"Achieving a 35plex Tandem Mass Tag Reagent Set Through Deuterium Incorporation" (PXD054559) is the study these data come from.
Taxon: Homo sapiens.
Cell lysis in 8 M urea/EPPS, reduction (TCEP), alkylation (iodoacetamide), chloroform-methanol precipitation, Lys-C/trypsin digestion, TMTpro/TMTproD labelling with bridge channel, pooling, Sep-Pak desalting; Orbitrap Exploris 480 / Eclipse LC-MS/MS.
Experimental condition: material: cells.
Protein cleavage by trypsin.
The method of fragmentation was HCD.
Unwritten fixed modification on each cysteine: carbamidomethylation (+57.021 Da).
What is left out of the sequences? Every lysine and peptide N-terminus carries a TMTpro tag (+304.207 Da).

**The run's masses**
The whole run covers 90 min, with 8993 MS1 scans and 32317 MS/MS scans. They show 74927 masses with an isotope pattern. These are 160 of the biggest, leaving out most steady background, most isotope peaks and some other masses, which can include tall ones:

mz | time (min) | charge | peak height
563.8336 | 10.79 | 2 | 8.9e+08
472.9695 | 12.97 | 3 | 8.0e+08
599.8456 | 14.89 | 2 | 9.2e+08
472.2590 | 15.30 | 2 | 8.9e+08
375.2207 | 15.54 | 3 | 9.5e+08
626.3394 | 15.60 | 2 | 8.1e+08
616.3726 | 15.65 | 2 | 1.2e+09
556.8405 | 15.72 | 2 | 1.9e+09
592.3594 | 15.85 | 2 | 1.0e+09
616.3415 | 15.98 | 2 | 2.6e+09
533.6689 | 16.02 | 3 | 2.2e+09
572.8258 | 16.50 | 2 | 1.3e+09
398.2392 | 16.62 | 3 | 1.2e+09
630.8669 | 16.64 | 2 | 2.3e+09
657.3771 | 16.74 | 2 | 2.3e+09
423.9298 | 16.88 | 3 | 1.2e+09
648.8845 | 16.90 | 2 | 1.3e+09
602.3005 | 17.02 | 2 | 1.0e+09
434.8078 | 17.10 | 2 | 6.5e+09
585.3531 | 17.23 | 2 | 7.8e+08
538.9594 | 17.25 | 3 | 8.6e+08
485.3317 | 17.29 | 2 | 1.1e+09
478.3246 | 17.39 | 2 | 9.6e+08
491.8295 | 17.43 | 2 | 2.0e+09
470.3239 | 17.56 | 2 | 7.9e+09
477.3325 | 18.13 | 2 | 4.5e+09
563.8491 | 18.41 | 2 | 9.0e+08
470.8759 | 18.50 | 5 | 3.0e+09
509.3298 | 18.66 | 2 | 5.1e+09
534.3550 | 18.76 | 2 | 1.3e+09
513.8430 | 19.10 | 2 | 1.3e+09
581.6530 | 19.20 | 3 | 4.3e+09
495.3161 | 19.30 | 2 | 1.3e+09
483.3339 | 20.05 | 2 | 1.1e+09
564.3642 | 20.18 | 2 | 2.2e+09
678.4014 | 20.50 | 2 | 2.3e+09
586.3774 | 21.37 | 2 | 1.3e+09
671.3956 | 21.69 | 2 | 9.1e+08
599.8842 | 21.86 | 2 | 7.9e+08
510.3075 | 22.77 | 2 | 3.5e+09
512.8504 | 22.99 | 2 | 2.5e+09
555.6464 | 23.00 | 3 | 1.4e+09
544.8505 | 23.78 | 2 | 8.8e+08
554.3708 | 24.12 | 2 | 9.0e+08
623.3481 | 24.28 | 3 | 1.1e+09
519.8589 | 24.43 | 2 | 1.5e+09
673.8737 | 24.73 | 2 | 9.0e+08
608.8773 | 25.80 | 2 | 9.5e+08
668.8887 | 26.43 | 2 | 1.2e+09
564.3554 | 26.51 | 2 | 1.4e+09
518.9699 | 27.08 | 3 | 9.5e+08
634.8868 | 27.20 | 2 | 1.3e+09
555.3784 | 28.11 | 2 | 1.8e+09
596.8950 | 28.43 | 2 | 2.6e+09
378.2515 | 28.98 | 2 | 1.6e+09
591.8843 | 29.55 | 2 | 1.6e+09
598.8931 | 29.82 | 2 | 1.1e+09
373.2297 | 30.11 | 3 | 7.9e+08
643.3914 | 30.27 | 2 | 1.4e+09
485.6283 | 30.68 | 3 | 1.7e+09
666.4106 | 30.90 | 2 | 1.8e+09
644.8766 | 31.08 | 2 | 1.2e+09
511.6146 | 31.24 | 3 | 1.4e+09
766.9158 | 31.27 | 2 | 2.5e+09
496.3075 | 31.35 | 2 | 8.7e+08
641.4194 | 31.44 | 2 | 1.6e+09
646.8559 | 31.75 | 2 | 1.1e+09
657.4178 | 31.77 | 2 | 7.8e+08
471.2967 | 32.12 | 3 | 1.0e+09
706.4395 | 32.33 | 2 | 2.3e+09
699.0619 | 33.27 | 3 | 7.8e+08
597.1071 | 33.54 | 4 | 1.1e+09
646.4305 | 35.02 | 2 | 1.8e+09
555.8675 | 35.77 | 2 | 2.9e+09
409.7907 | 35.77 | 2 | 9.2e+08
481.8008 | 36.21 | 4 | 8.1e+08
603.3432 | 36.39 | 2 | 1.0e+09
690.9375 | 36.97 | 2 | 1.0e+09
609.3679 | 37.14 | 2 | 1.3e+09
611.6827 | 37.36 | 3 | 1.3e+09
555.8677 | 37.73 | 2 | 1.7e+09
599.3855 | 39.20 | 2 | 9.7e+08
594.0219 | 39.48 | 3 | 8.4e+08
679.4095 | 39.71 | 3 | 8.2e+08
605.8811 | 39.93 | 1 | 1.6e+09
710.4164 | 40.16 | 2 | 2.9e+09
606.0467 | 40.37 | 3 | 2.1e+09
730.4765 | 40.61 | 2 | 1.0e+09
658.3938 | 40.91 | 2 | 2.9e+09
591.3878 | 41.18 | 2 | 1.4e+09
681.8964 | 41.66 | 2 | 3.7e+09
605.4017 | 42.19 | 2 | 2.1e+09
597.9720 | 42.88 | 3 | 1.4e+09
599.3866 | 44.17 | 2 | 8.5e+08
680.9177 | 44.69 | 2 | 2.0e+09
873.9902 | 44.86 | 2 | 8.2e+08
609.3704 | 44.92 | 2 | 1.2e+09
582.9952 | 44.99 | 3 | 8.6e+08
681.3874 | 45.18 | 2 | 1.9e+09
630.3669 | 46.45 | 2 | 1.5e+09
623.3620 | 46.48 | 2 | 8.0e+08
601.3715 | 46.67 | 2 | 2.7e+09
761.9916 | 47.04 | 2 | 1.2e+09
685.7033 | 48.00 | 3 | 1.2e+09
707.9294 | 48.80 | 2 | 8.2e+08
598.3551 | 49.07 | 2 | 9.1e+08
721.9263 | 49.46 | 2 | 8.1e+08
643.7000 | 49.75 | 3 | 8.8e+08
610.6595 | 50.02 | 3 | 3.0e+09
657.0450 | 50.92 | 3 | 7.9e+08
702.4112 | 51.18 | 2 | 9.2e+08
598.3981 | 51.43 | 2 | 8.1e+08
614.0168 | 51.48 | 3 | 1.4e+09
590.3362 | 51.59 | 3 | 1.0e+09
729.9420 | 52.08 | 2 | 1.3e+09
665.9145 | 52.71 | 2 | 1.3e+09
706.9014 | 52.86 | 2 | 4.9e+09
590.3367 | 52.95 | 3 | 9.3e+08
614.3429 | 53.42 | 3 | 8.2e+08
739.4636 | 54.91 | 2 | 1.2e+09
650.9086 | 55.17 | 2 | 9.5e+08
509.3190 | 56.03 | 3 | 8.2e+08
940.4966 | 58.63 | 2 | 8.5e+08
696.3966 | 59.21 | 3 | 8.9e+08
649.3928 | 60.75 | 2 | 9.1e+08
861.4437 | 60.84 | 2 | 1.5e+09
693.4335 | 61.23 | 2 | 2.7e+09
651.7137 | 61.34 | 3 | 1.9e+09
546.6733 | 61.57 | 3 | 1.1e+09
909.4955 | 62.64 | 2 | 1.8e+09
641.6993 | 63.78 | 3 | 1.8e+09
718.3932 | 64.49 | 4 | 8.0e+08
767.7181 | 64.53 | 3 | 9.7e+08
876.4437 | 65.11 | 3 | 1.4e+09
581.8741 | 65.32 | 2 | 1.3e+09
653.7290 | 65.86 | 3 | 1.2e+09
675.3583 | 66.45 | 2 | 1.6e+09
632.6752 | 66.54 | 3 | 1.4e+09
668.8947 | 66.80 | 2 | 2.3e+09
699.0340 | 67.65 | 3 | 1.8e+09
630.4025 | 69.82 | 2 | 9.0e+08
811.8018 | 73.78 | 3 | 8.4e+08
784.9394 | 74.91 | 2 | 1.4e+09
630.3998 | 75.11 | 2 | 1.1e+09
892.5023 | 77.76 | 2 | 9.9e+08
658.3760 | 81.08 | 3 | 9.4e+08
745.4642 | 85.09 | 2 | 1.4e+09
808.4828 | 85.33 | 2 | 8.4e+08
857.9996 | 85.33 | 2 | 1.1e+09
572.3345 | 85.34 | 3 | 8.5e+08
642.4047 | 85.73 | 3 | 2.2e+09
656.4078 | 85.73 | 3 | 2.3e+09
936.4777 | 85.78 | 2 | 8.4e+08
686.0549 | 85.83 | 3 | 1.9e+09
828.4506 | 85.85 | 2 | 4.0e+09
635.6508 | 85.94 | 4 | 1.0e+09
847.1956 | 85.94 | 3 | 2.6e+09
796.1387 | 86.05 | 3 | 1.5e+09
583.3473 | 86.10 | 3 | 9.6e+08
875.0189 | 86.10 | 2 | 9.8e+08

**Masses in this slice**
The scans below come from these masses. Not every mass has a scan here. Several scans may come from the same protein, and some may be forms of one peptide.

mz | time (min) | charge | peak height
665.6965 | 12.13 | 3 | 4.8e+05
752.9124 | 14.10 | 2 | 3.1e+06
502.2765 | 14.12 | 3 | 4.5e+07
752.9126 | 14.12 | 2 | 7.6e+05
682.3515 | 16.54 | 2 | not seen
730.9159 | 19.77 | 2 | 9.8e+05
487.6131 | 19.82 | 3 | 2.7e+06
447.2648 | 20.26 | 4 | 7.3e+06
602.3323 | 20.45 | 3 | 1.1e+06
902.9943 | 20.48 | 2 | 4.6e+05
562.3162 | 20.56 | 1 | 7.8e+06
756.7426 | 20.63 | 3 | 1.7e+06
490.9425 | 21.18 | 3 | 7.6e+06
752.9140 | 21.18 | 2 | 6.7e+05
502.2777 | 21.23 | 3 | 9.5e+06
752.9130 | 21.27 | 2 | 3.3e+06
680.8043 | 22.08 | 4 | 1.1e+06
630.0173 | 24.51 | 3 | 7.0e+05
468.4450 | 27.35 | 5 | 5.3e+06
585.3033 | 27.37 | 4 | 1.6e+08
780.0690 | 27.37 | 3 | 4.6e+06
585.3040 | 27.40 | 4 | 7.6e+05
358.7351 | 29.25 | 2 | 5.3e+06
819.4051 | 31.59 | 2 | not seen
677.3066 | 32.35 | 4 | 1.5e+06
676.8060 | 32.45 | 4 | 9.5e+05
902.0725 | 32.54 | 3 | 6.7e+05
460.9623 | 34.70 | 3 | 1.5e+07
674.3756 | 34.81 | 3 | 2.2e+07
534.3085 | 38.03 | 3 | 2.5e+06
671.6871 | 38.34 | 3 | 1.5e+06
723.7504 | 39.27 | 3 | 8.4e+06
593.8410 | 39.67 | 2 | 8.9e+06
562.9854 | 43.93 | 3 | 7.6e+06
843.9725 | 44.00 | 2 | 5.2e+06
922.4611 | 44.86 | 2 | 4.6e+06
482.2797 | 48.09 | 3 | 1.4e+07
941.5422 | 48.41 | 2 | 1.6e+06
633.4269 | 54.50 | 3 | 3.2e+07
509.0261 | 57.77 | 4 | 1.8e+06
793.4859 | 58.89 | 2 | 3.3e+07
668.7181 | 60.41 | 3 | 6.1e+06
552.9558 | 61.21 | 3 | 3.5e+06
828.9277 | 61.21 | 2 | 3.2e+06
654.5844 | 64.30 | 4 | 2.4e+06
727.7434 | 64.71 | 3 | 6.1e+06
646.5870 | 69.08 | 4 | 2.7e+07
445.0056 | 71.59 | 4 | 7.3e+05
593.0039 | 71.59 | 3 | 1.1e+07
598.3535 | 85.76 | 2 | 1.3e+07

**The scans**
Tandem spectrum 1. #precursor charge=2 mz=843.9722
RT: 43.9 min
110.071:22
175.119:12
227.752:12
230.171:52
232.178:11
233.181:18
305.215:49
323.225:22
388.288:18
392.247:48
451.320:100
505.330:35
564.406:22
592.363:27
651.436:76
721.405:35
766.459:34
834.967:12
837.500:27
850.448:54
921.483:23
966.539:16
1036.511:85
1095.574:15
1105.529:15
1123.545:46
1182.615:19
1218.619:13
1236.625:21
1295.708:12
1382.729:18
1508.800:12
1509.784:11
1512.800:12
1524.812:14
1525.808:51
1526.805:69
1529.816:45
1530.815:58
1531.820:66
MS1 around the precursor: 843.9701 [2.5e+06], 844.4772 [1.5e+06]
Proposed peptide: SLSEEADSLK
P(correct): 0.99
Ion assignments: 451.320 = y1 | 1036.511 = b7 | 651.436 = y3 | 850.448 = b5 | 305.215 = cleaved tag | 392.247 = b1 | 1123.545 = b8 | 505.330 = b2 | 721.405 = b4 | 766.459 = y4 | 837.500 = y5 | 592.363 = b3 | 921.483 = b6 | 564.406 = y2 | 1236.625 = b9 | 1182.615 = y8 | 966.539 = y6 | 1105.529 = b8-H2O | 1218.619 = b9-H2O | 834.967 = p-H2O^2 | 1295.708 = y9

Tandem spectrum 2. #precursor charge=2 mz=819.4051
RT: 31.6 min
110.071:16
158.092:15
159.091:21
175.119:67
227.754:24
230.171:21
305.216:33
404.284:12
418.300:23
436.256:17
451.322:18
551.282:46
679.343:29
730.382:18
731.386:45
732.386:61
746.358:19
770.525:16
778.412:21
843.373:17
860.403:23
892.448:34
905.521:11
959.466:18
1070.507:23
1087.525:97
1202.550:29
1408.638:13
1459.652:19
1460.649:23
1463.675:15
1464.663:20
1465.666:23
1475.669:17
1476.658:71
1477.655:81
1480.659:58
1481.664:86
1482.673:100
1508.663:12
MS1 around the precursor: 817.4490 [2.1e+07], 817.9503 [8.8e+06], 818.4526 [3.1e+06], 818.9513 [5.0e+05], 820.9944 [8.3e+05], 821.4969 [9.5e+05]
Proposed peptide: MDQVNWQQER
P(correct): 0.99
Ion assignments: 1087.525 = y8 | 175.119 = y1 | 551.282 = b2 | 892.448 = b5 | 305.216 = cleaved tag | 1202.550 = y9 | 679.343 = b3 | 860.403 = y6 | 1070.507 = y8-NH3 | 159.091 = Imm-W | 778.412 = b4 | 746.358 = y5 | 959.466 = y7 | 436.256 = b1 | 843.373 = y6-NH3 | 1463.675 = b9 | 158.092 = y1-NH3

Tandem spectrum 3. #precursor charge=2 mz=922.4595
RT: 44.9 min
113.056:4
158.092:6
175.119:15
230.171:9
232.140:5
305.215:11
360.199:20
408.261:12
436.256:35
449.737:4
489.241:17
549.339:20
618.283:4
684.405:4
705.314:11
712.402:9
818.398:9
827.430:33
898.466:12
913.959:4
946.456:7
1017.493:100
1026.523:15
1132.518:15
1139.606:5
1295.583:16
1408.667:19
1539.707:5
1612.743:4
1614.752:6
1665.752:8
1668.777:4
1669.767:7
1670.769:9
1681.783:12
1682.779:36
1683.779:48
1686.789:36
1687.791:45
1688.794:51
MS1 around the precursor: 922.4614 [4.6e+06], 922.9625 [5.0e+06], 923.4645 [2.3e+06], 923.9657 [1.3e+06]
Proposed peptide: MLYDAQLSEEQGR
P(correct): 0.99
Ion assignments: 1017.493 = y9 | 436.256 = b1 | 827.430 = b4 | 360.199 = y3 | 549.339 = b2 | 1408.667 = y12 | 489.241 = y4 | 1295.583 = y11 | 175.119 = y1 | 1132.518 = y10 | 1026.523 = b6 | 898.466 = b5 | 408.261 = a1 | 305.215 = cleaved tag | 705.314 = y6 | 818.398 = y7 | 712.402 = b3 | 946.456 = y8 | 158.092 = y1-NH3 | 232.140 = y2 | 1139.606 = b7 | 684.405 = a3 | 618.283 = y5

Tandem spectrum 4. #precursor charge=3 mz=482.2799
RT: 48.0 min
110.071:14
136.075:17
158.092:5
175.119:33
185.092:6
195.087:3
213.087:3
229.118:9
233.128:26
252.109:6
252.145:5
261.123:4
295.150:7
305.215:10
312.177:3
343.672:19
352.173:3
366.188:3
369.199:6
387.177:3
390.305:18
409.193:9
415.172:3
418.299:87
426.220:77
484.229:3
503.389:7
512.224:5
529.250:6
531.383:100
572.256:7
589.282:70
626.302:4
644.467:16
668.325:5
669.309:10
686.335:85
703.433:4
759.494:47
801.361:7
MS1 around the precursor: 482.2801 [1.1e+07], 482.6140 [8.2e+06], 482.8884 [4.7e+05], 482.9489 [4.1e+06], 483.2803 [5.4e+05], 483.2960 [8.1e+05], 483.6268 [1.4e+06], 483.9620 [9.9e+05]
Proposed peptide: LLLDPYGGHR
P(correct): 0.99
Ion assignments: 531.383 = b2 | 418.299 = b1 | 686.335 = y6 | 426.220 = y4 | 589.282 = y5 | 759.494 = b4 | 175.119 = y1 | 233.128 = internal PY-CO | 343.672 = y6^2 | 390.305 = a1 | 136.075 = Imm-Y | 644.467 = b3 | 110.071 = Imm-H | 305.215 = cleaved tag | 669.309 = y6-NH3 | 229.118 = internal LD | 409.193 = y4-NH3 | 503.389 = a2 | 801.361 = y7 | 572.256 = y5-NH3 | 185.092 = internal DP-CO | 369.199 = y3 | 252.109 = internal GGH | 512.224 = internal PYGGH | 158.092 = y1-NH3 | 261.123 = internal PY | 195.087 = internal GH | 352.173 = y3-NH3 | 312.177 = y2 | 415.172 = internal YGGH | 213.087 = internal DP

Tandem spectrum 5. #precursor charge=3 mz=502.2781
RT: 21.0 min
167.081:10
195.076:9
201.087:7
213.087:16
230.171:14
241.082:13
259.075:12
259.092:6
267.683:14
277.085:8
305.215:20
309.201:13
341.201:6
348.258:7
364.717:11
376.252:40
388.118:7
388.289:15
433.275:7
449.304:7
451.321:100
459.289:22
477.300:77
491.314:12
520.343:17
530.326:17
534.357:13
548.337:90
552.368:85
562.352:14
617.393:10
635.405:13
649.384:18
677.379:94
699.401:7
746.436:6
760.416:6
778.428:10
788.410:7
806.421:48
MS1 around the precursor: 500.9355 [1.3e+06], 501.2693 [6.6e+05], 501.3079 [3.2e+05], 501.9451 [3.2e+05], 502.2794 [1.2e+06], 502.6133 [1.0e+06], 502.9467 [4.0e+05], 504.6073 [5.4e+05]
Proposed peptide: ATAEEM[+15.9949]TK
P(correct): 0.99
Ion assignments: 451.321 = y1 | 677.379 = b4 | 548.337 = b3 | 552.368 = y2 | 477.300 = b2 | 806.421 = b5 | 376.252 = b1 | 459.289 = b2-H2O | 305.215 = cleaved tag | 649.384 = a4 | 530.326 = b3-H2O | 520.343 = a3 | 267.683 = y2-H2O^2 | 534.357 = y2-H2O | 241.082 = internal EE-H2O | 635.405 = y3-CH4SO | 259.075 = internal EM[+15.9949]-H2O | 778.428 = a5 | 277.085 = internal EM[+15.9949] | 201.087 = internal AE | 788.410 = b5-H2O | 348.258 = a1 | 699.401 = y3 | 449.304 = a2 | 341.201 = y3-H2O^2 | 259.092 = internal EE

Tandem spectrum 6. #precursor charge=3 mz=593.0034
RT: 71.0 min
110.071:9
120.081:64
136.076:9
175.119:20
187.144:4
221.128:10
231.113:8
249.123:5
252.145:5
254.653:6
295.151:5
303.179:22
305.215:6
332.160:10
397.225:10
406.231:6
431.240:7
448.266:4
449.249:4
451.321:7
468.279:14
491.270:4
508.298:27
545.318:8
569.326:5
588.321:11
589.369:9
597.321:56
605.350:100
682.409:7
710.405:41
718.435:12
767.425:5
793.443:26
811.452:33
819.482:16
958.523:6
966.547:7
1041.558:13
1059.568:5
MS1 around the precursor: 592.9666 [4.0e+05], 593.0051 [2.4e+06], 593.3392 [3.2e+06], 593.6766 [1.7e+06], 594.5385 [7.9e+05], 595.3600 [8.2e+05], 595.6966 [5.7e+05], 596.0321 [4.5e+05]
Proposed peptide: YEITFTLPPVHR
P(correct): 0.99
Ion assignments: 605.350 = y5 | 120.081 = Imm-F | 597.321 = b2 | 710.405 = b3 | 811.452 = b4 | 508.298 = y4 | 793.443 = b4-H2O | 303.179 = y5^2 | 175.119 = y1 | 819.482 = y7 | 468.279 = b1 | 1041.558 = b6-H2O | 718.435 = y6 | 588.321 = y5-NH3 | 221.128 = internal TF-CO | 110.071 = Imm-H | 136.076 = Imm-Y | 231.113 = internal TF-H2O | 966.547 = y8 | 682.409 = a3 | 431.240 = internal PPVH | 305.215 = cleaved tag | 958.523 = b5 | 254.653 = y4^2 | 1059.568 = b6 | 569.326 = a2 | 249.123 = internal TF | 295.151 = y2-NH3 | 491.270 = y4-NH3

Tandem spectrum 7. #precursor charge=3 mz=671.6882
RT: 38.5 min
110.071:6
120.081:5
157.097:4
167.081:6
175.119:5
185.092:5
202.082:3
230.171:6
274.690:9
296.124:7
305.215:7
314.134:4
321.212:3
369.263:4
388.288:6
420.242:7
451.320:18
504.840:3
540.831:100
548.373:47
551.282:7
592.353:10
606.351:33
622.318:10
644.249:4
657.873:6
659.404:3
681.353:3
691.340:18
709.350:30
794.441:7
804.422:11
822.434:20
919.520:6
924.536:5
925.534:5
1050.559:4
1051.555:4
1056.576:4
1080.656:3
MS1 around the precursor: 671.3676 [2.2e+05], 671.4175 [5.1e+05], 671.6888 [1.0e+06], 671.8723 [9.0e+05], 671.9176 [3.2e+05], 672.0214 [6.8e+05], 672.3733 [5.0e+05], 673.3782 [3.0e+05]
Proposed peptide: DMASLPSESNEPK
P(correct): 0.99
Ion assignments: 548.373 = y2 | 709.350 = b4 | 822.434 = b5 | 451.320 = y1 | 691.340 = b4-H2O | 804.422 = b5-H2O | 622.318 = b3 | 274.690 = y2^2 | 296.124 = internal PSE-H2O | 420.242 = b1 | 305.215 = cleaved tag | 794.441 = a5 | 551.282 = b2 | 167.081 = internal PS-H2O | 185.092 = internal PS | 644.249 = internal PSESNE | 314.134 = internal PSE | 157.097 = internal PS-CO | 681.353 = a4 | 659.404 = y3-H2O | 202.082 = internal SN

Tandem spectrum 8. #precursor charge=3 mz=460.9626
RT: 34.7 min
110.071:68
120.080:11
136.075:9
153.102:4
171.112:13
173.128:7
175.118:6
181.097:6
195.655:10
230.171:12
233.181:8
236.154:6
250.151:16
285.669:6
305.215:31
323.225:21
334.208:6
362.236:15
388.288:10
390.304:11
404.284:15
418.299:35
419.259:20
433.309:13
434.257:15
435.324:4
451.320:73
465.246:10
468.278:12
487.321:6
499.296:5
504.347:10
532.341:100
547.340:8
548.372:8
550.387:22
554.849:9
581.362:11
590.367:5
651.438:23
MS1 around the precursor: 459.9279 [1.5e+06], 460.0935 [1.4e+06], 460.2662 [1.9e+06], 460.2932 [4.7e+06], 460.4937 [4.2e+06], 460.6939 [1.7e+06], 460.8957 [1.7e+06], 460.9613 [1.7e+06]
Proposed peptide: INPTTVK
P(correct): 0.95
Ion assignments: 532.341 = b2 | 451.320 = y1 | 418.299 = b1 | 305.215 = cleaved tag | 651.438 = y3 | 550.387 = y2 | 433.309 = y1-H2O | 390.304 = a1 | 504.347 = a2

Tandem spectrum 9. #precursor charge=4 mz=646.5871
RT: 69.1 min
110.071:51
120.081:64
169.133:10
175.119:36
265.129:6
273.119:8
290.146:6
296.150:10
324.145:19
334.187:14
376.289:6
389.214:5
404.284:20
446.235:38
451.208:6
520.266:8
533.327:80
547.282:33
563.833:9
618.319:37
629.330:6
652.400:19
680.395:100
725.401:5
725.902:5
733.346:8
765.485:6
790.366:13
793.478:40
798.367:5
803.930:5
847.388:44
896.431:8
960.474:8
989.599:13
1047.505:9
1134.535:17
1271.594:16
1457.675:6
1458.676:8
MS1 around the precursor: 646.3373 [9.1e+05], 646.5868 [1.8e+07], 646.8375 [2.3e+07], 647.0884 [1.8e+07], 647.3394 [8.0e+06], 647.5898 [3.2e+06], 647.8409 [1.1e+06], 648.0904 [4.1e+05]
Proposed peptide: VEFLPVHWHSSLGGDATGVDR
P(correct): 0.99
Ion assignments: 680.395 = b3 | 533.327 = b2 | 120.081 = Imm-F | 110.071 = Imm-H | 847.388 = y9 | 793.478 = b4 | 446.235 = y4 | 618.319 = y6 | 175.119 = y1 | 547.282 = y5 | 404.284 = b1 | 324.145 = internal HW | 652.400 = a3 | 1134.535 = y12 | 1271.594 = y13 | 334.187 = internal PVH | 790.366 = y8 | 989.599 = b6 | 296.150 = internal HW-CO | 563.833 = b7^2 | 1047.505 = y11 | 273.119 = y2-NH3 | 733.346 = y7 | 520.266 = internal PVHW | 1458.676 = y14 M+1 | 960.474 = y10 | 290.146 = y2 | 765.485 = a4 | 1457.675 = y14 | 376.289 = a1 | 725.902 = b9^2 M+1 | 389.214 = y3 | 725.401 = b9^2

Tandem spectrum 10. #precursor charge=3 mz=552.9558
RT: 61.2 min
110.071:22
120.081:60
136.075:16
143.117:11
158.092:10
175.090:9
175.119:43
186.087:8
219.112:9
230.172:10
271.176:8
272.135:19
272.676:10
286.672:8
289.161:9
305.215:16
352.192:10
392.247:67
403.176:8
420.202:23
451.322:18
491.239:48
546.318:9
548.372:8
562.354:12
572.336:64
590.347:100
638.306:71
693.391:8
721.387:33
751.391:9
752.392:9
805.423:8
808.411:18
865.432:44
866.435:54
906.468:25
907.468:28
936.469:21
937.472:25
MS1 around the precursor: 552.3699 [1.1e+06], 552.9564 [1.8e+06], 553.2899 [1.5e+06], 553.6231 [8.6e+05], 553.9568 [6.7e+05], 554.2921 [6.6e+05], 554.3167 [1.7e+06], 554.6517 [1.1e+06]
Proposed peptide: SPTMAGGLFAMNR
P(correct): 0.99
Ion assignments: 590.347 = b3 | 638.306 = y5 | 392.247 = b1 | 572.336 = b3-H2O | 120.081 = Imm-F | 491.239 = y4 | 865.432 = y8 | 175.119 = y1 | 721.387 = b4 | 907.468 = b7 M+1 | 906.468 = b7 | 420.202 = y3 | 936.469 = y9 | 272.135 = y2-NH3 | 808.411 = y7 | 305.215 = cleaved tag | 562.354 = a3 | 158.092 = y1-NH3 | 289.161 = y2 | 219.112 = internal FA | 751.391 = y6 | 693.391 = a4 | 186.087 = internal AGG | 403.176 = y3-NH3

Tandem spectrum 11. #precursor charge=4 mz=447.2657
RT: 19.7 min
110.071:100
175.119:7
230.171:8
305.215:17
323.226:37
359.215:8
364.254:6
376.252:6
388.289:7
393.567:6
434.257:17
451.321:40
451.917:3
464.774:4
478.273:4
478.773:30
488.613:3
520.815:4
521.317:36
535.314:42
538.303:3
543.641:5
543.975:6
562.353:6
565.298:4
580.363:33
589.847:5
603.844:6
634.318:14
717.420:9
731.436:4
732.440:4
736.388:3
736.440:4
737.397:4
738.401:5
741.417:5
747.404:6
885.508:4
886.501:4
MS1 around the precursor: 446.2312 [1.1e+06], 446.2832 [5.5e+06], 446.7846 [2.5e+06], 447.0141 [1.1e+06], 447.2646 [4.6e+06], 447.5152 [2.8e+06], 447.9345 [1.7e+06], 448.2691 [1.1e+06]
Proposed peptide: AM[+15.9949]KNHEK
P(correct): 0.55
Runners-up: another sequence or form (confidence 0.45)
Ion assignments: 110.071 = Imm-H | 535.314 = b4^2 | 451.321 = y1 | 580.363 = y2 | 305.215 = cleaved tag | 717.420 = y3 | 359.215 = y3^2 | 376.252 = b1 | 603.844 = b5^2 | 562.353 = y2-H2O

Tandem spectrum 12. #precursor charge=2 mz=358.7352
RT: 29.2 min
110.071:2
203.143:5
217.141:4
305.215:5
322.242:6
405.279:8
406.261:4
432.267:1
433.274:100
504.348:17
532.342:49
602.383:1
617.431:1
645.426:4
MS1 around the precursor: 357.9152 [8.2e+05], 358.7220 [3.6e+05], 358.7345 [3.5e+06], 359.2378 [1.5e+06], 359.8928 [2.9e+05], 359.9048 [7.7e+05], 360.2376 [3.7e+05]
Proposed peptide: no peptide assigned

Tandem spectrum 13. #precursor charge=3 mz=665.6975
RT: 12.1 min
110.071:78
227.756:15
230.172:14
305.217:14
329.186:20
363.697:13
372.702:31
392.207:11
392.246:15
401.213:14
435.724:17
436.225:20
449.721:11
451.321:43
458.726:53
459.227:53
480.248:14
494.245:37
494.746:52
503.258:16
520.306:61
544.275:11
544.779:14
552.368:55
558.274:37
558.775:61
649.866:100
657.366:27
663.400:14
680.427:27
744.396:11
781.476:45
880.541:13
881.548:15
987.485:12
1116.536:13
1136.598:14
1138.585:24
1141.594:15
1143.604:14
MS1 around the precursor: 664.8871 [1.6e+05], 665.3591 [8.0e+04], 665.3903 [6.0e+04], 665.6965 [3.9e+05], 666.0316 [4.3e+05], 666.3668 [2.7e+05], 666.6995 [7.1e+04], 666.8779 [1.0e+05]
Proposed peptide: SQHSGN[+0.9840]AQVTQTK
P(correct): 0.99
Ion assignments: 110.071 = Imm-H | 520.306 = b2 | 552.368 = y2 | 459.227 = b6^2 M+1 | 458.726 = b6^2 | 781.476 = y4 | 451.321 = y1 | 558.274 = b8^2 | 494.245 = b7^2 | 372.702 = b4^2 | 657.366 = b3 | 680.427 = y3 | 329.186 = b3^2 | 392.246 = b1 | 401.213 = b5^2 | 663.400 = y3-NH3 | 305.217 = cleaved tag | 880.541 = y5 | 363.697 = b4-H2O^2 | 987.485 = b7 | 744.396 = b4 | 392.207 = b5-H2O^2 | 449.721 = b6-H2O^2

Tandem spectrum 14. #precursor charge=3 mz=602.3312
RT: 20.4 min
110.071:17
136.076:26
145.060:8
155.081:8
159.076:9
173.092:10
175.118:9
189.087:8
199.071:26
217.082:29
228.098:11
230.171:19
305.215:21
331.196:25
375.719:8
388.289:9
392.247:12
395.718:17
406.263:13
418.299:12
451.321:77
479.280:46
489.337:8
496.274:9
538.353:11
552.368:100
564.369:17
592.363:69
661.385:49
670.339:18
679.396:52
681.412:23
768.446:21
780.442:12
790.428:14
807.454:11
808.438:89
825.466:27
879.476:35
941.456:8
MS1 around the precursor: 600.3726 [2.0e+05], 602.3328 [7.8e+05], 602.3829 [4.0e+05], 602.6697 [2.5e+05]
Proposed peptide: SSISEATGSETK
P(correct): 0.99
Ion assignments: 552.368 = y2 | 808.438 = b5 | 451.321 = y1 | 592.363 = b3 | 679.396 = b4 | 661.385 = b4-H2O | 479.280 = b2 | 879.476 = b6 | 217.082 = internal SE | 825.466 = y5 | 199.071 = internal SE-H2O | 681.412 = y3 | 768.446 = y4 | 305.215 = cleaved tag | 564.369 = a3 | 790.428 = b5-H2O | 392.247 = b1 | 780.442 = a5 | 807.454 = y5-H2O | 173.092 = internal AT | 159.076 = internal TG | 155.081 = internal AT-H2O | 145.060 = internal GS | 189.087 = internal SE-CO | 375.719 = y4-H2O^2

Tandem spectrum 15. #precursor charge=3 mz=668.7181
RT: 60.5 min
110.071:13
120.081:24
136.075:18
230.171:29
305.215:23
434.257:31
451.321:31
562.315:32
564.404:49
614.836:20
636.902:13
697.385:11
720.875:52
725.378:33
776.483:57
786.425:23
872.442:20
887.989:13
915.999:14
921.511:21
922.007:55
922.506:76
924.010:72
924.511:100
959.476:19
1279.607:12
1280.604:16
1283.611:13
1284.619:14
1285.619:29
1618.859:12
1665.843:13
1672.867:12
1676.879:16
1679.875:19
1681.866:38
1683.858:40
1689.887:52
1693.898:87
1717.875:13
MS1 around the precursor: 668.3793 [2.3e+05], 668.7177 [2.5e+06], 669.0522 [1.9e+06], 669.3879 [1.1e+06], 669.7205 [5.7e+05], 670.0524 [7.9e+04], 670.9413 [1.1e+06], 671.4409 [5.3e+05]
Proposed peptide: EQYFSLRPDLK
P(correct): 0.99
Ion assignments: 776.483 = y4 | 720.875 = b9^2 | 564.404 = y2 | 725.378 = b3 | 562.315 = b2 | 434.257 = b1 | 451.321 = y1 | 120.081 = Imm-F | 305.215 = cleaved tag | 872.442 = b4 | 614.836 = b7^2 | 959.476 = b5 | 136.075 = Imm-Y | 697.385 = a3

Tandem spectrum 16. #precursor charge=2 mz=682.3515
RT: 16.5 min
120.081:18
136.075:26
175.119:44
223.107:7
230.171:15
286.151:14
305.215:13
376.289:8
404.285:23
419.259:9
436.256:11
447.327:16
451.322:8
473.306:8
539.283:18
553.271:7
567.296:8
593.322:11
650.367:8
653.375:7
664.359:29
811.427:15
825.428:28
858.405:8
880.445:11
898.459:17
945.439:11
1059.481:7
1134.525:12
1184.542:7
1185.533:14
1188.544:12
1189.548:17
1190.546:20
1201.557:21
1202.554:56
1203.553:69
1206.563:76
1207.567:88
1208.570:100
Proposed peptide: NSSAFSYQR
P(correct): 0.99
Ion assignments: 175.119 = y1 | 664.359 = b4 | 136.075 = Imm-Y | 120.081 = Imm-F | 898.459 = b6 | 811.427 = b5 | 286.151 = y2-NH3 | 305.215 = cleaved tag | 593.322 = b3 | 880.445 = b6-H2O | 945.439 = y8 | 419.259 = b1 | 858.405 = y7 | 553.271 = y4

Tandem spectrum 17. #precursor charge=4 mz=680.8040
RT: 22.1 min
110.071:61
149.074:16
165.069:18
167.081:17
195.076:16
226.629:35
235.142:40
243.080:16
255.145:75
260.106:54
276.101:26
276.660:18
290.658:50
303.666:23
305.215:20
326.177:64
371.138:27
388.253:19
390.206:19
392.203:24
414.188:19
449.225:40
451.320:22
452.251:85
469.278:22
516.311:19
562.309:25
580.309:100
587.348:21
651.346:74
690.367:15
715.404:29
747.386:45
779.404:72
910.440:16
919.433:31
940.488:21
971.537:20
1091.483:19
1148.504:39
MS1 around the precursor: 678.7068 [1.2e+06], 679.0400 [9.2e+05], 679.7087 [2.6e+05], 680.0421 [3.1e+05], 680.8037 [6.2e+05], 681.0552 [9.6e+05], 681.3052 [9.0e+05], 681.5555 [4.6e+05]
Proposed peptide: M[+15.9949]QAQMQM[+15.9949]QMQGGDGDGGALGHHV
P(correct): 0.60
Runners-up: M[+15.9949]QAQMQMQM[+15.9949]QGGDGDGGALGHHV (confidence 0.35)
The peaks do not settle the modification site.
Ion assignments under the best match: 580.309 = b2 | 452.251 = b1 | 255.145 = y2 | 651.346 = b3 | 779.404 = b4 | 110.071 = Imm-H | 260.106 = internal QM | 747.386 = y8 | 449.225 = y4 | 1148.504 = y13 | 919.433 = y10 | 715.404 = b4-CH4SO | 276.101 = internal QM[+15.9949] | 562.309 = y5 | 392.203 = y3 | 587.348 = b3-CH4SO | 305.215 = cleaved tag | 516.311 = b2-CH4SO | 1091.483 = y12 | 910.440 = b5 | 690.367 = y7

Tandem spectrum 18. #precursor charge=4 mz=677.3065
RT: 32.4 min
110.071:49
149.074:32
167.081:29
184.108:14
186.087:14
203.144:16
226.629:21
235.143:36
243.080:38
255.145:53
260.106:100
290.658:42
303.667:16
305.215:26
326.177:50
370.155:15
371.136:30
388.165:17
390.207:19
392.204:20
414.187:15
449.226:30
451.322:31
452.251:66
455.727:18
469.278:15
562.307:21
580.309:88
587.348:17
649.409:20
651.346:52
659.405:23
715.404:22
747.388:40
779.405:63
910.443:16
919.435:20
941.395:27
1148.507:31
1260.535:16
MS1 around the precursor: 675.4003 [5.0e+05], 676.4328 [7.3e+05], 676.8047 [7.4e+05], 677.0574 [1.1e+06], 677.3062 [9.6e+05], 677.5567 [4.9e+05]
Proposed peptide: M[+15.9949]QAQMQMQMQGGDGDGGALGHHV with an M+2 precursor
P(correct): 0.95
Ion assignments: 260.106 = internal QM | 580.309 = b2 | 452.251 = b1 | 779.405 = b4 | 255.145 = y2 | 651.346 = b3 | 110.071 = Imm-H | 747.388 = y8 | 1148.507 = y13 | 449.226 = y4 | 305.215 = cleaved tag | 715.404 = b4-CH4SO | 562.307 = y5 | 392.204 = y3 | 919.435 = y10 | 587.348 = b3-CH4SO | 388.165 = internal QMQ | 910.443 = b5 | 186.087 = internal QG

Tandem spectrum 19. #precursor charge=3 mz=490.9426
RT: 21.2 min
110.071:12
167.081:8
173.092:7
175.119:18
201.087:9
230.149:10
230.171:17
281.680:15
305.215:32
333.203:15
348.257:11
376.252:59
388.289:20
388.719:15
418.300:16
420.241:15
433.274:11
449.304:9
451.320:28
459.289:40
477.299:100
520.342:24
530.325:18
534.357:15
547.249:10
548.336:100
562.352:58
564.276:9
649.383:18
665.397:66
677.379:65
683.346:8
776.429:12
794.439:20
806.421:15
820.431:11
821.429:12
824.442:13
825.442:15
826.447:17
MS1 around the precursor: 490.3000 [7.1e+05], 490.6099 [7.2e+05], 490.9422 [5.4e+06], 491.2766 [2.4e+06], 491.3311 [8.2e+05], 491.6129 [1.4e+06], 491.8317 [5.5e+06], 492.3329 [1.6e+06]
Compared with scan 5, the neutral mass is about 34.01 Da lighter. Recurring here: scan 5's b1, b2, b3, b4, b5 and y1. Shifted by that mass: that scan's y3 to 665.397.
Proposed peptide: ATAEEMT[-18.0106]K
P(correct): 0.90
Ion assignments: 477.299 = b2 | 548.336 = b3 | 665.397 = y3 | 677.379 = b4 | 376.252 = b1 | 459.289 = b2-H2O | 305.215 = cleaved tag | 451.320 = y1 | 520.342 = a3 | 794.439 = y4 | 530.325 = b3-H2O | 649.383 = a4 | 388.719 = y4-H2O^2 | 534.357 = y2 | 806.421 = b5 | 333.203 = y3^2 | 776.429 = y4-H2O | 348.257 = a1 | 449.304 = a2 | 201.087 = internal AE | 173.092 = internal TA

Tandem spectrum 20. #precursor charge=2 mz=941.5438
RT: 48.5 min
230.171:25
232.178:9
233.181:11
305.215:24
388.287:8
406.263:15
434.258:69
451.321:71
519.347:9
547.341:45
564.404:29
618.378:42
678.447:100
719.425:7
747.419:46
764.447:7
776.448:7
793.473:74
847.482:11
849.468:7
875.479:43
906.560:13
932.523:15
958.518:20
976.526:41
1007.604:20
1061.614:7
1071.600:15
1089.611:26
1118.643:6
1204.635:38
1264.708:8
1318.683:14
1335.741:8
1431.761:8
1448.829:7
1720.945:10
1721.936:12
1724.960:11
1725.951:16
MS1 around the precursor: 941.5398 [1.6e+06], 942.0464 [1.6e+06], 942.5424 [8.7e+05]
Proposed peptide: ELAEQTLN[+0.9840]NIK
P(correct): 0.99
Ion assignments: 678.447 = y3 | 793.473 = y4 | 451.321 = y1 | 434.258 = b1 | 747.419 = b4 | 547.341 = b2 | 875.479 = b5 | 618.378 = b3 | 976.526 = b6 | 1204.635 = b8 | 564.404 = y2 | 1089.611 = b7 | 305.215 = cleaved tag | 958.518 = b6-H2O | 1007.604 = y6 | 1071.600 = b7-H2O | 406.263 = a1 | 1318.683 = b9 | 906.560 = y5 | 847.482 = a5 | 519.347 = a2 | 1431.761 = b10 | 1335.741 = y9 | 1264.708 = y8 | 1448.829 = y10 | 1061.614 = a7 | 719.425 = a4 | 776.448 = y4-NH3 | 1118.643 = y7-NH3

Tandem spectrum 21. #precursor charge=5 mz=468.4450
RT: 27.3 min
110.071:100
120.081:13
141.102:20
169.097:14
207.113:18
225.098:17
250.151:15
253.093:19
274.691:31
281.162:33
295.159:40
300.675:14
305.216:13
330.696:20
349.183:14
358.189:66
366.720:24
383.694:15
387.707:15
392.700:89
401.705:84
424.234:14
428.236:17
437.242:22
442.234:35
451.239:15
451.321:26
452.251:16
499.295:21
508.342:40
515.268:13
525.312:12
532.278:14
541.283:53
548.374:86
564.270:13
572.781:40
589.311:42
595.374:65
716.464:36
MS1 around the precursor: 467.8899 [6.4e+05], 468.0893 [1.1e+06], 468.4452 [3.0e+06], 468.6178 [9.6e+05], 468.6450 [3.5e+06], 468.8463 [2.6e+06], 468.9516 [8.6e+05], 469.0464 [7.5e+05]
Proposed peptide: GHTDSVQDISFDHSGK
P(correct): 0.99
Ion assignments: 110.071 = Imm-H | 392.700 = b5-H2O^2 | 401.705 = b5^2 | 358.189 = b4^2 | 595.374 = y3 | 541.283 = y7^2 | 589.311 = y8-NH3^2 | 508.342 = y2 | 572.781 = b8^2 | 442.234 = b6-H2O^2 | 451.321 = y1 | 366.720 = y4^2 | 499.295 = b2 | 253.093 = internal DH | 225.098 = internal HS | 250.151 = b2^2 | 451.239 = b6^2 | 424.234 = y5^2 | 532.278 = y7-H2O^2 | 349.183 = b4-H2O^2 | 300.675 = b3^2 | 305.216 = cleaved tag | 120.081 = Imm-F | 564.270 = b8-NH3^2 | 515.268 = b7^2

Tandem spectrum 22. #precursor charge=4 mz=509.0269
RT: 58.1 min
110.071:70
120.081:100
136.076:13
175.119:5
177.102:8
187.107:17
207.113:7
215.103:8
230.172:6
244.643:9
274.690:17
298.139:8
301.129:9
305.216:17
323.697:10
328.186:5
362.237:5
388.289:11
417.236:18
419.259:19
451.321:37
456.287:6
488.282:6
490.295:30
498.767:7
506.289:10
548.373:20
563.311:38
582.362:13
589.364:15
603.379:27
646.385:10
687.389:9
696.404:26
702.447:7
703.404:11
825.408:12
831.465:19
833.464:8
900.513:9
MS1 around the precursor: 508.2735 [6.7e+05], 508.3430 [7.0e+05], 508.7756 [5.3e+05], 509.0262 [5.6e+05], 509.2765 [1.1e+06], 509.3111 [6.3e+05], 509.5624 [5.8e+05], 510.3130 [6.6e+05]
Proposed peptide: NSGFDVLYHNMK
P(correct): 0.99
Ion assignments: 120.081 = Imm-F | 110.071 = Imm-H | 563.311 = b3 | 451.321 = y1 | 696.404 = y3 | 419.259 = b1 | 417.236 = y4^2 | 187.107 = internal DV-CO | 305.216 = cleaved tag | 582.362 = y2 | 136.076 = Imm-Y | 825.408 = b5 | 506.289 = b2 | 301.129 = internal YH | 833.464 = y4 | 215.103 = internal DV | 498.767 = y5^2 | 488.282 = b2-H2O | 328.186 = internal DVL

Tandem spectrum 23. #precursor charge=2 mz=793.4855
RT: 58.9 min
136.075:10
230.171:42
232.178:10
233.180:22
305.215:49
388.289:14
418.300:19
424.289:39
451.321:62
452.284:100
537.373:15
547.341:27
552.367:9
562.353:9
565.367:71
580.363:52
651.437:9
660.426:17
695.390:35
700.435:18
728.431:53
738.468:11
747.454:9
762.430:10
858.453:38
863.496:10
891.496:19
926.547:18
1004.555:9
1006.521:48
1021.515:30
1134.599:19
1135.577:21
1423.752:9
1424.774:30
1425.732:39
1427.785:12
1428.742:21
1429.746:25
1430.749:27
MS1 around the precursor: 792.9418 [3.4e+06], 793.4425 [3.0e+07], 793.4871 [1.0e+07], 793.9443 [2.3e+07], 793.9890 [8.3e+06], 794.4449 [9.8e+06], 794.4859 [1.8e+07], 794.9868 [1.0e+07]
Proposed peptide: LEISTSSLK
P(correct): 0.99
Ion assignments: 451.321 = y1 | 305.215 = cleaved tag | 547.341 = b2 | 418.300 = b1 | 926.547 = y6 | 660.426 = b3 | 738.468 = y4 | 651.437 = y3 | 1004.555 = b7-H2O | 747.454 = b4

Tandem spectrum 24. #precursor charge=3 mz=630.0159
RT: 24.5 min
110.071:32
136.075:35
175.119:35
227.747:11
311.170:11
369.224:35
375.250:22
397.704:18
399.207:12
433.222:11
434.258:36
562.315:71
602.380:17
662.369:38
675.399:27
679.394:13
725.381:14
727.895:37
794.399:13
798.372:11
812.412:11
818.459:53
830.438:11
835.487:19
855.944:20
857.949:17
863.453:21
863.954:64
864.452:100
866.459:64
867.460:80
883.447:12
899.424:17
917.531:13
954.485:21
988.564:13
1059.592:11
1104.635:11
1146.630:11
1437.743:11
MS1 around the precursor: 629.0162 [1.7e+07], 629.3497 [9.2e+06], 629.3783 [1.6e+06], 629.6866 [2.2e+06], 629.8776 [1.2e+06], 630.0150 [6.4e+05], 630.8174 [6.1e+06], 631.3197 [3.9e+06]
Proposed peptide: EAGYSAAVGVGPRPPR
P(correct): 0.99
Ion assignments: 562.315 = b3 | 818.459 = y8-NH3 | 662.369 = y6-NH3 | 727.895 = y15^2 | 434.258 = b1 | 175.119 = y1 | 136.075 = Imm-Y | 369.224 = y3 | 954.485 = b7 | 835.487 = y8 | 725.381 = b4 | 988.564 = y10-NH3 | 917.531 = y9-NH3 | 794.399 = b5-H2O | 679.394 = y6 | 883.447 = b6 | 311.170 = internal GVGP | 812.412 = b5 | 1146.630 = y12-NH3

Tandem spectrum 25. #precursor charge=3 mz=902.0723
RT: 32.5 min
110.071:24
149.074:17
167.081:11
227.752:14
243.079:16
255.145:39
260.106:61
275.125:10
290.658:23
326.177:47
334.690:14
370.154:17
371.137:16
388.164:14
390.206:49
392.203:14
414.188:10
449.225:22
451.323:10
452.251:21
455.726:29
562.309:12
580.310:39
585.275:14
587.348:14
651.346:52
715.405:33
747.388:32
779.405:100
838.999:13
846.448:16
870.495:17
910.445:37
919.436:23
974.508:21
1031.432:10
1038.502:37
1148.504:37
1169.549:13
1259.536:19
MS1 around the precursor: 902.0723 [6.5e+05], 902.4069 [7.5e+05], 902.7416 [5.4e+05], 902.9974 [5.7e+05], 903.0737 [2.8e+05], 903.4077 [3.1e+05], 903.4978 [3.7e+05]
Proposed peptide: M[+15.9949]QAQMQMQMQGGDGDGGALGHHV
P(correct): 0.99
Ion assignments: 779.405 = b4 | 260.106 = internal QM | 651.346 = b3 | 255.145 = y2 | 580.310 = b2 | 1038.502 = b6 | 910.445 = b5 | 1148.504 = y13 | 715.405 = b4-CH4SO | 747.388 = y8 | 110.071 = Imm-H | 919.436 = y10 | 449.225 = y4 | 974.508 = b6-CH4SO | 452.251 = b1 | 1259.536 = y14-NH3 | 846.448 = b5-CH4SO | 388.164 = internal QMQ | 587.348 = b3-CH4SO | 392.203 = y3 | 1169.549 = b7 | 562.309 = y5 | 275.125 = internal HH

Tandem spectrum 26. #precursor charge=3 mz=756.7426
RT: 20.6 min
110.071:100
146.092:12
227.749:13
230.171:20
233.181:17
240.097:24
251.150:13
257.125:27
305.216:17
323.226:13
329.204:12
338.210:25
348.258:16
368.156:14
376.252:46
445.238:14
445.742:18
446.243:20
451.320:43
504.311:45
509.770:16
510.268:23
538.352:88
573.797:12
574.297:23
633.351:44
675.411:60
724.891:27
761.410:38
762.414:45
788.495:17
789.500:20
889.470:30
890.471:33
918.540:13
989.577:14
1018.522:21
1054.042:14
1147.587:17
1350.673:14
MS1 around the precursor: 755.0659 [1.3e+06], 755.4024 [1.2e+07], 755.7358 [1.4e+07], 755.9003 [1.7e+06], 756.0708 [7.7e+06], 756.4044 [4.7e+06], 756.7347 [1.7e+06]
Proposed peptide: not identified
Seems to contain ions of: AQEQQQQMAELHSK [z=3] - 451.320 = y1 | 504.311 = b2 | 538.352 = y2 | 633.351 = b3 | 675.411 = y3 | 761.410 = b4 | 788.495 = y4 | 889.470 = b5

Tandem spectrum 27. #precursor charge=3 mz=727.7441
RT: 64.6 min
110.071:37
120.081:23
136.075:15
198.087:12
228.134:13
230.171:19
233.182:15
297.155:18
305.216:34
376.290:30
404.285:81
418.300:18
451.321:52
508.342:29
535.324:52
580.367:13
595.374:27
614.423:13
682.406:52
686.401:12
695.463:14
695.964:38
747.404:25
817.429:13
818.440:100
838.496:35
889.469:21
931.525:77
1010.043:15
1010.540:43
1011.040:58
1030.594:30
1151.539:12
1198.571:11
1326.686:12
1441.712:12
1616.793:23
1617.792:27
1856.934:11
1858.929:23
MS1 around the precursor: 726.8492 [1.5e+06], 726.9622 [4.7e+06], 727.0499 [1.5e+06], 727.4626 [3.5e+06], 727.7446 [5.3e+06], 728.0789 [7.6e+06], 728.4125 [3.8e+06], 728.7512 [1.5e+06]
Proposed peptide: VPLFIRPEDDDEK
P(correct): 0.90
Ion assignments: 404.285 = b1 | 451.321 = y1 | 305.216 = cleaved tag | 376.290 = a1 | 120.081 = Imm-F | 889.469 = y12^2 | 614.423 = b3 | 580.367 = y2 | 686.401 = b9^2 | 1151.539 = y7

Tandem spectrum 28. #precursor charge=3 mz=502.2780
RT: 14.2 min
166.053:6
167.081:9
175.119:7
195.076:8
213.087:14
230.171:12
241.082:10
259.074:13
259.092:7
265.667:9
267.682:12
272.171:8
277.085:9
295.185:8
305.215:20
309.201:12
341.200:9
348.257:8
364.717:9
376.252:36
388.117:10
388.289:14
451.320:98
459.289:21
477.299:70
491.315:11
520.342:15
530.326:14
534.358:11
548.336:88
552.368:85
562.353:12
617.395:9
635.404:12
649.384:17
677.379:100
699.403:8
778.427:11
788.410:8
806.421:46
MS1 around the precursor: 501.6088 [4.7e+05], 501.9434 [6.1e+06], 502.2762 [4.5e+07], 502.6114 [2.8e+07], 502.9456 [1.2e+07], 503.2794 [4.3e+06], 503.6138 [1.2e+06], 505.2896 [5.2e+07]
Same precursor as scan 5, but 7 min earlier. The peaks in common include that scan's b1, b2, b3, b4, b5, y1, y2 and y3.
Proposed peptide: ATAEEM[+15.9949]TK
P(correct): 0.99
Ion assignments: 677.379 = b4 | 451.320 = y1 | 548.336 = b3 | 552.368 = y2 | 477.299 = b2 | 806.421 = b5 | 376.252 = b1 | 459.289 = b2-H2O | 305.215 = cleaved tag | 649.384 = a4 | 520.342 = a3 | 530.326 = b3-H2O | 259.074 = internal EM[+15.9949]-H2O | 267.682 = y2-H2O^2 | 635.404 = y3-CH4SO | 534.358 = y2-H2O | 778.427 = a5 | 241.082 = internal EE-H2O | 277.085 = internal EM[+15.9949] | 341.200 = y3-H2O^2 | 699.403 = y3 | 788.410 = b5-H2O | 348.257 = a1 | 259.092 = internal EE

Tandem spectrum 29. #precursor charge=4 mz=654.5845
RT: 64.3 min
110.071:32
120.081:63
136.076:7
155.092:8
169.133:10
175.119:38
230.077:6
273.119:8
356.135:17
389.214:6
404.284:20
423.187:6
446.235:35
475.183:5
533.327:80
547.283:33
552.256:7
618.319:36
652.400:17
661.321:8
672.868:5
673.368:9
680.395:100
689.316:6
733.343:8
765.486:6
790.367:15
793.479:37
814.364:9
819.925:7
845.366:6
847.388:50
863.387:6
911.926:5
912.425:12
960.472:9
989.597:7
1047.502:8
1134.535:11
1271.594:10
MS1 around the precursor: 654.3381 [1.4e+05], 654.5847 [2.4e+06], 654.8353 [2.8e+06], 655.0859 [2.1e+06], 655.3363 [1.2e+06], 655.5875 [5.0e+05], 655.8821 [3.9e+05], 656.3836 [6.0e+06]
Against scan 9, this peptide measures about 31.99 Da heavier. Recurring here: that scan's y6, y7, y8, y9, y10, y11, y12 and y13.
Proposed peptide: VEFLPVHW[+31.9898]HSSLGGDATGVDR
P(correct): 0.85
Runners-up: another sequence or form (confidence 0.15)
Ion assignments: 680.395 = b3 | 533.327 = b2 | 120.081 = Imm-F | 847.388 = y9 | 175.119 = y1 | 793.479 = b4 | 618.319 = y6 | 446.235 = y4 | 547.283 = y5 | 110.071 = Imm-H | 404.284 = b1 | 652.400 = a3 | 356.135 = internal HW[+31.9898] | 790.367 = y8 | 1134.535 = y12 | 1271.594 = y13 | 960.472 = y10 | 1047.502 = y11 | 273.119 = y2-NH3 | 733.343 = y7 | 552.256 = internal PVHW[+31.9898] | 989.597 = b6 | 689.316 = internal PVHW[+31.9898]H | 765.486 = a4 | 389.214 = y3 | 230.077 = internal GGD | 911.926 = y17^2 | 672.868 = b8^2

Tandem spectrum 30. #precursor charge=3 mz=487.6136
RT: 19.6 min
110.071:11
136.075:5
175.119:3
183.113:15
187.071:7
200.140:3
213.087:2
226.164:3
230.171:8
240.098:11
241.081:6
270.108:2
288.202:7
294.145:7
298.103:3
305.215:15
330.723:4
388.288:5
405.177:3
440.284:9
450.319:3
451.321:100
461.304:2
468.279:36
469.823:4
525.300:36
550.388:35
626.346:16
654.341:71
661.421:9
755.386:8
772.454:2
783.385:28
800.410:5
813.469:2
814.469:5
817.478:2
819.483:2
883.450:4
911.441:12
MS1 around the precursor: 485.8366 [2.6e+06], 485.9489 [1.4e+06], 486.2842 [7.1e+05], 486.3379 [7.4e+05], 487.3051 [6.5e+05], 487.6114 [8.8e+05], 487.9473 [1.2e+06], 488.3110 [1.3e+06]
Proposed peptide: YGEEQVK
P(correct): 0.99
Ion assignments: 451.321 = y1 | 654.341 = b3 | 468.279 = b1 | 525.300 = b2 | 550.388 = y2 | 783.385 = b4 | 626.346 = a3 | 305.215 = cleaved tag | 911.441 = b5 | 440.284 = a1 | 661.421 = y3-NH3 | 755.386 = a4 | 187.071 = internal GE | 136.075 = Imm-Y | 883.450 = a5 | 226.164 = y1^2

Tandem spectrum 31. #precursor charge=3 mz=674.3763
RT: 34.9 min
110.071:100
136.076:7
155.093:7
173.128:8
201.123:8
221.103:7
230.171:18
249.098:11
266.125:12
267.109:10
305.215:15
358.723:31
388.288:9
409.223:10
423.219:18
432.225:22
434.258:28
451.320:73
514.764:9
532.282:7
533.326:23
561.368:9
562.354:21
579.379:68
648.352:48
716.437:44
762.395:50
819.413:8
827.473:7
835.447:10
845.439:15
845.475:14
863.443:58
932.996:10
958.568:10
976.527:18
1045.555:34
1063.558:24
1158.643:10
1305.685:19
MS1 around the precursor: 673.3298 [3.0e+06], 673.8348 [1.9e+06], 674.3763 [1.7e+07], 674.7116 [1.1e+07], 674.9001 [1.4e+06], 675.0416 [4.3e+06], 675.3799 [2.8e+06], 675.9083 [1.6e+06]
Proposed peptide: EVDNTLSLEHQK
P(correct): 0.99
Ion assignments: 110.071 = Imm-H | 451.320 = y1 | 579.379 = y2 | 863.443 = b5 | 762.395 = b4 | 648.352 = b3 | 716.437 = y3 | 1045.555 = b7-H2O | 358.723 = y3^2 | 434.258 = b1 | 1063.558 = b7 | 533.326 = b2 | 562.354 = y2-NH3 | 1305.685 = b9 | 976.527 = b6 | 305.215 = cleaved tag | 845.439 = b5-H2O | 845.475 = y4 | 266.125 = internal HQ | 249.098 = internal EH-H2O | 958.568 = y5 | 1158.643 = b8-H2O | 835.447 = a5 | 267.109 = internal EH | 561.368 = y2-H2O | 173.128 = internal LS-CO | 201.123 = internal LS | 827.473 = y4-H2O

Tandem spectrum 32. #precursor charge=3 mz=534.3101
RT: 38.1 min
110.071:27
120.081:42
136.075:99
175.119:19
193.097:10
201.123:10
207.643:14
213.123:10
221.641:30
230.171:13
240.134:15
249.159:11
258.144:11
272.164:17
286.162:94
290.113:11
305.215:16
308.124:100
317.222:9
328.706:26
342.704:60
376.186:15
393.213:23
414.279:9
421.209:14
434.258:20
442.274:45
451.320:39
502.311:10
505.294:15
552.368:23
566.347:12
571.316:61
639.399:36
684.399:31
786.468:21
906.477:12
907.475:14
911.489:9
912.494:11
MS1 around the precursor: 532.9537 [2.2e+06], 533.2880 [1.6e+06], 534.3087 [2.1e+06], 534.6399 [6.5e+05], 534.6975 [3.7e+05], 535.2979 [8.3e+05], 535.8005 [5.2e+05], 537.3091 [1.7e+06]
Proposed peptide: HELMFSTK
P(correct): 0.90
Ion assignments: 286.162 = b2^2 | 571.316 = b2 | 342.704 = b3^2 | 442.274 = b1 | 120.081 = Imm-F | 451.320 = y1 | 639.399 = y3 | 684.399 = b3 | 221.641 = b1^2 | 110.071 = Imm-H | 552.368 = y2 | 786.468 = y4 | 305.215 = cleaved tag | 414.279 = a1

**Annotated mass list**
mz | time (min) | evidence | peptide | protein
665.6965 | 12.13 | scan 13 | SQHSGN[+0.9840]AQVTQTK | DDX1
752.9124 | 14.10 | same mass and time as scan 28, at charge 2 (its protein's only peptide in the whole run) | ATAEEM[+15.9949]TK | HDAC2 (rests on one peptide)
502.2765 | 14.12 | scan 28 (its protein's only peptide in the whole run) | ATAEEM[+15.9949]TK | HDAC2 (rests on one peptide)
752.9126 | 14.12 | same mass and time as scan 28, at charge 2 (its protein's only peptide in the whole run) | ATAEEM[+15.9949]TK | HDAC2 (rests on one peptide)
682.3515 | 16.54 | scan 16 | NSSAFSYQR | NCAPD3
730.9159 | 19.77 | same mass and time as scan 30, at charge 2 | YGEEQVK | FCHO2
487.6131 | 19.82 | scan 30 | YGEEQVK | FCHO2
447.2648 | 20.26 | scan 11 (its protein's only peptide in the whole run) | AM[+15.9949]KNHEK (uncertain) | DNAJC21, if the peptide is right (rests on one peptide)
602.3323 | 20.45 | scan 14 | SSISEATGSETK | PAFAH1B1
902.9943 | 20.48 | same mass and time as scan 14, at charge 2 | SSISEATGSETK | PAFAH1B1
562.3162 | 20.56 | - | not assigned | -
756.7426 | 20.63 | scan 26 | not assigned | -
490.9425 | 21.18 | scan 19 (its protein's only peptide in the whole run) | ATAEEMT[-18.0106]K | HDAC2 (rests on one peptide)
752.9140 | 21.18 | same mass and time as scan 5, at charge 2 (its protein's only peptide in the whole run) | ATAEEM[+15.9949]TK | HDAC2 (rests on one peptide)
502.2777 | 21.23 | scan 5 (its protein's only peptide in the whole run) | ATAEEM[+15.9949]TK | HDAC2 (rests on one peptide)
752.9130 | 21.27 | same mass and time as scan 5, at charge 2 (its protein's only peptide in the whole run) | ATAEEM[+15.9949]TK | HDAC2 (rests on one peptide)
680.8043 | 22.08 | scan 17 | M[+15.9949]QAQMQM[+15.9949]QMQGGDGDGGALGHHV (site uncertain) | SEPTIN2
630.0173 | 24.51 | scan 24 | EAGYSAAVGVGPRPPR | IQSEC2
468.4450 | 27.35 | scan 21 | GHTDSVQDISFDHSGK | PAFAH1B1
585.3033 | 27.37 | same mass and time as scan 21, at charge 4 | GHTDSVQDISFDHSGK | PAFAH1B1
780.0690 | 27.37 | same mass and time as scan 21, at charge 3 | GHTDSVQDISFDHSGK | PAFAH1B1
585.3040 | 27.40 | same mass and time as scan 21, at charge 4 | GHTDSVQDISFDHSGK | PAFAH1B1
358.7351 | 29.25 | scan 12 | not assigned | -
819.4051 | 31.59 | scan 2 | MDQVNWQQER | HBS1L
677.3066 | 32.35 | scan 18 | M[+15.9949]QAQMQMQMQGGDGDGGALGHHV with an M+2 precursor | SEPTIN2
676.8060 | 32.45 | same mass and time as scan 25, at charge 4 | M[+15.9949]QAQMQMQMQGGDGDGGALGHHV | SEPTIN2
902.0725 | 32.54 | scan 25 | M[+15.9949]QAQMQMQMQGGDGDGGALGHHV | SEPTIN2
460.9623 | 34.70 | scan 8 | INPTTVK | AKAP9
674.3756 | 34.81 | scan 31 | EVDNTLSLEHQK | NCAPD3
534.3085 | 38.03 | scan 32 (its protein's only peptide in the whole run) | HELMFSTK | USP33 (rests on one peptide)
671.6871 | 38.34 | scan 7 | DMASLPSESNEPK | SEC23IP
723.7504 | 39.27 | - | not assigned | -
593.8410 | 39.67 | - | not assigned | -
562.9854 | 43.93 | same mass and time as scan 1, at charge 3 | SLSEEADSLK | AKAP9
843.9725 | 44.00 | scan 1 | SLSEEADSLK | AKAP9
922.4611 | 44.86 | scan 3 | MLYDAQLSEEQGR | AKAP9
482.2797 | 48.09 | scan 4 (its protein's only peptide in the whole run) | LLLDPYGGHR | MED13L (rests on one peptide)
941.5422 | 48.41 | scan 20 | ELAEQTLN[+0.9840]NIK | DDX1
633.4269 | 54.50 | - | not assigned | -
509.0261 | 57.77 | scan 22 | NSGFDVLYHNMK | FCHO2
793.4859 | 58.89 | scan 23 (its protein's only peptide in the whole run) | LEISTSSLK | AFTPH (rests on one peptide)
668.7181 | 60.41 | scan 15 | EQYFSLRPDLK | GALNT11
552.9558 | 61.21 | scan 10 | SPTMAGGLFAMNR | GALNT11
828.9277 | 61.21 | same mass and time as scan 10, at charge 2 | SPTMAGGLFAMNR | GALNT11
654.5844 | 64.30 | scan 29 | VEFLPVHW[+31.9898]HSSLGGDATGVDR | SEC23IP
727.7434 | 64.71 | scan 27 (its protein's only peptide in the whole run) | VPLFIRPEDDDEK | ITGB4 (rests on one peptide)
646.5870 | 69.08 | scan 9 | VEFLPVHWHSSLGGDATGVDR | SEC23IP
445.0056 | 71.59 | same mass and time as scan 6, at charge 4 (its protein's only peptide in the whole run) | YEITFTLPPVHR | ADISSP (rests on one peptide)
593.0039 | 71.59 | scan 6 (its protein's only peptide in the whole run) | YEITFTLPPVHR | ADISSP (rests on one peptide)
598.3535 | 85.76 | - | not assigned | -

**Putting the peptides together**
- Scans 1, 3 and 8: 3 peptides of A-kinase anchor protein 9 (AKAP9, Q99996). These scans cover residues 905-911, 2376-2385 and 3282-3294 of its 3907 residues.
- Scans 7, 9 and 29: 2 peptides of SEC23-interacting protein (SEC23IP, Q9Y6Y8). These scans cover residues 495-515 and 734-746 of its 1000 residues.
- Scans 10 and 15: 2 peptides of Polypeptide N-acetylgalactosaminyltransferase 11 (GALNT11, Q8NCW6). These scans cover residues 322-334 and 412-422 of its 608 residues.
- Scans 13 and 20: 2 peptides of ATP-dependent RNA helicase DDX1 (DDX1, Q92499). These scans cover residues 269-281 and 297-307 of its 740 residues.
- Scans 14 and 21: 2 peptides of Platelet-activating factor acetylhydrolase IB subunit beta (PAFAH1B1, P43034). These scans cover residues 148-163 and 291-302 of its 410 residues.
- Scans 16 and 31: 2 peptides of Condensin-2 complex subunit D3 (NCAPD3, P42695). These scans cover residues 426-437 and 506-514 of its 1498 residues.
- Scans 22 and 30: 2 peptides of F-BAR domain only protein 2 (FCHO2, Q0JRZ9). These scans cover residues 15-26 and 104-110 of its 810 residues.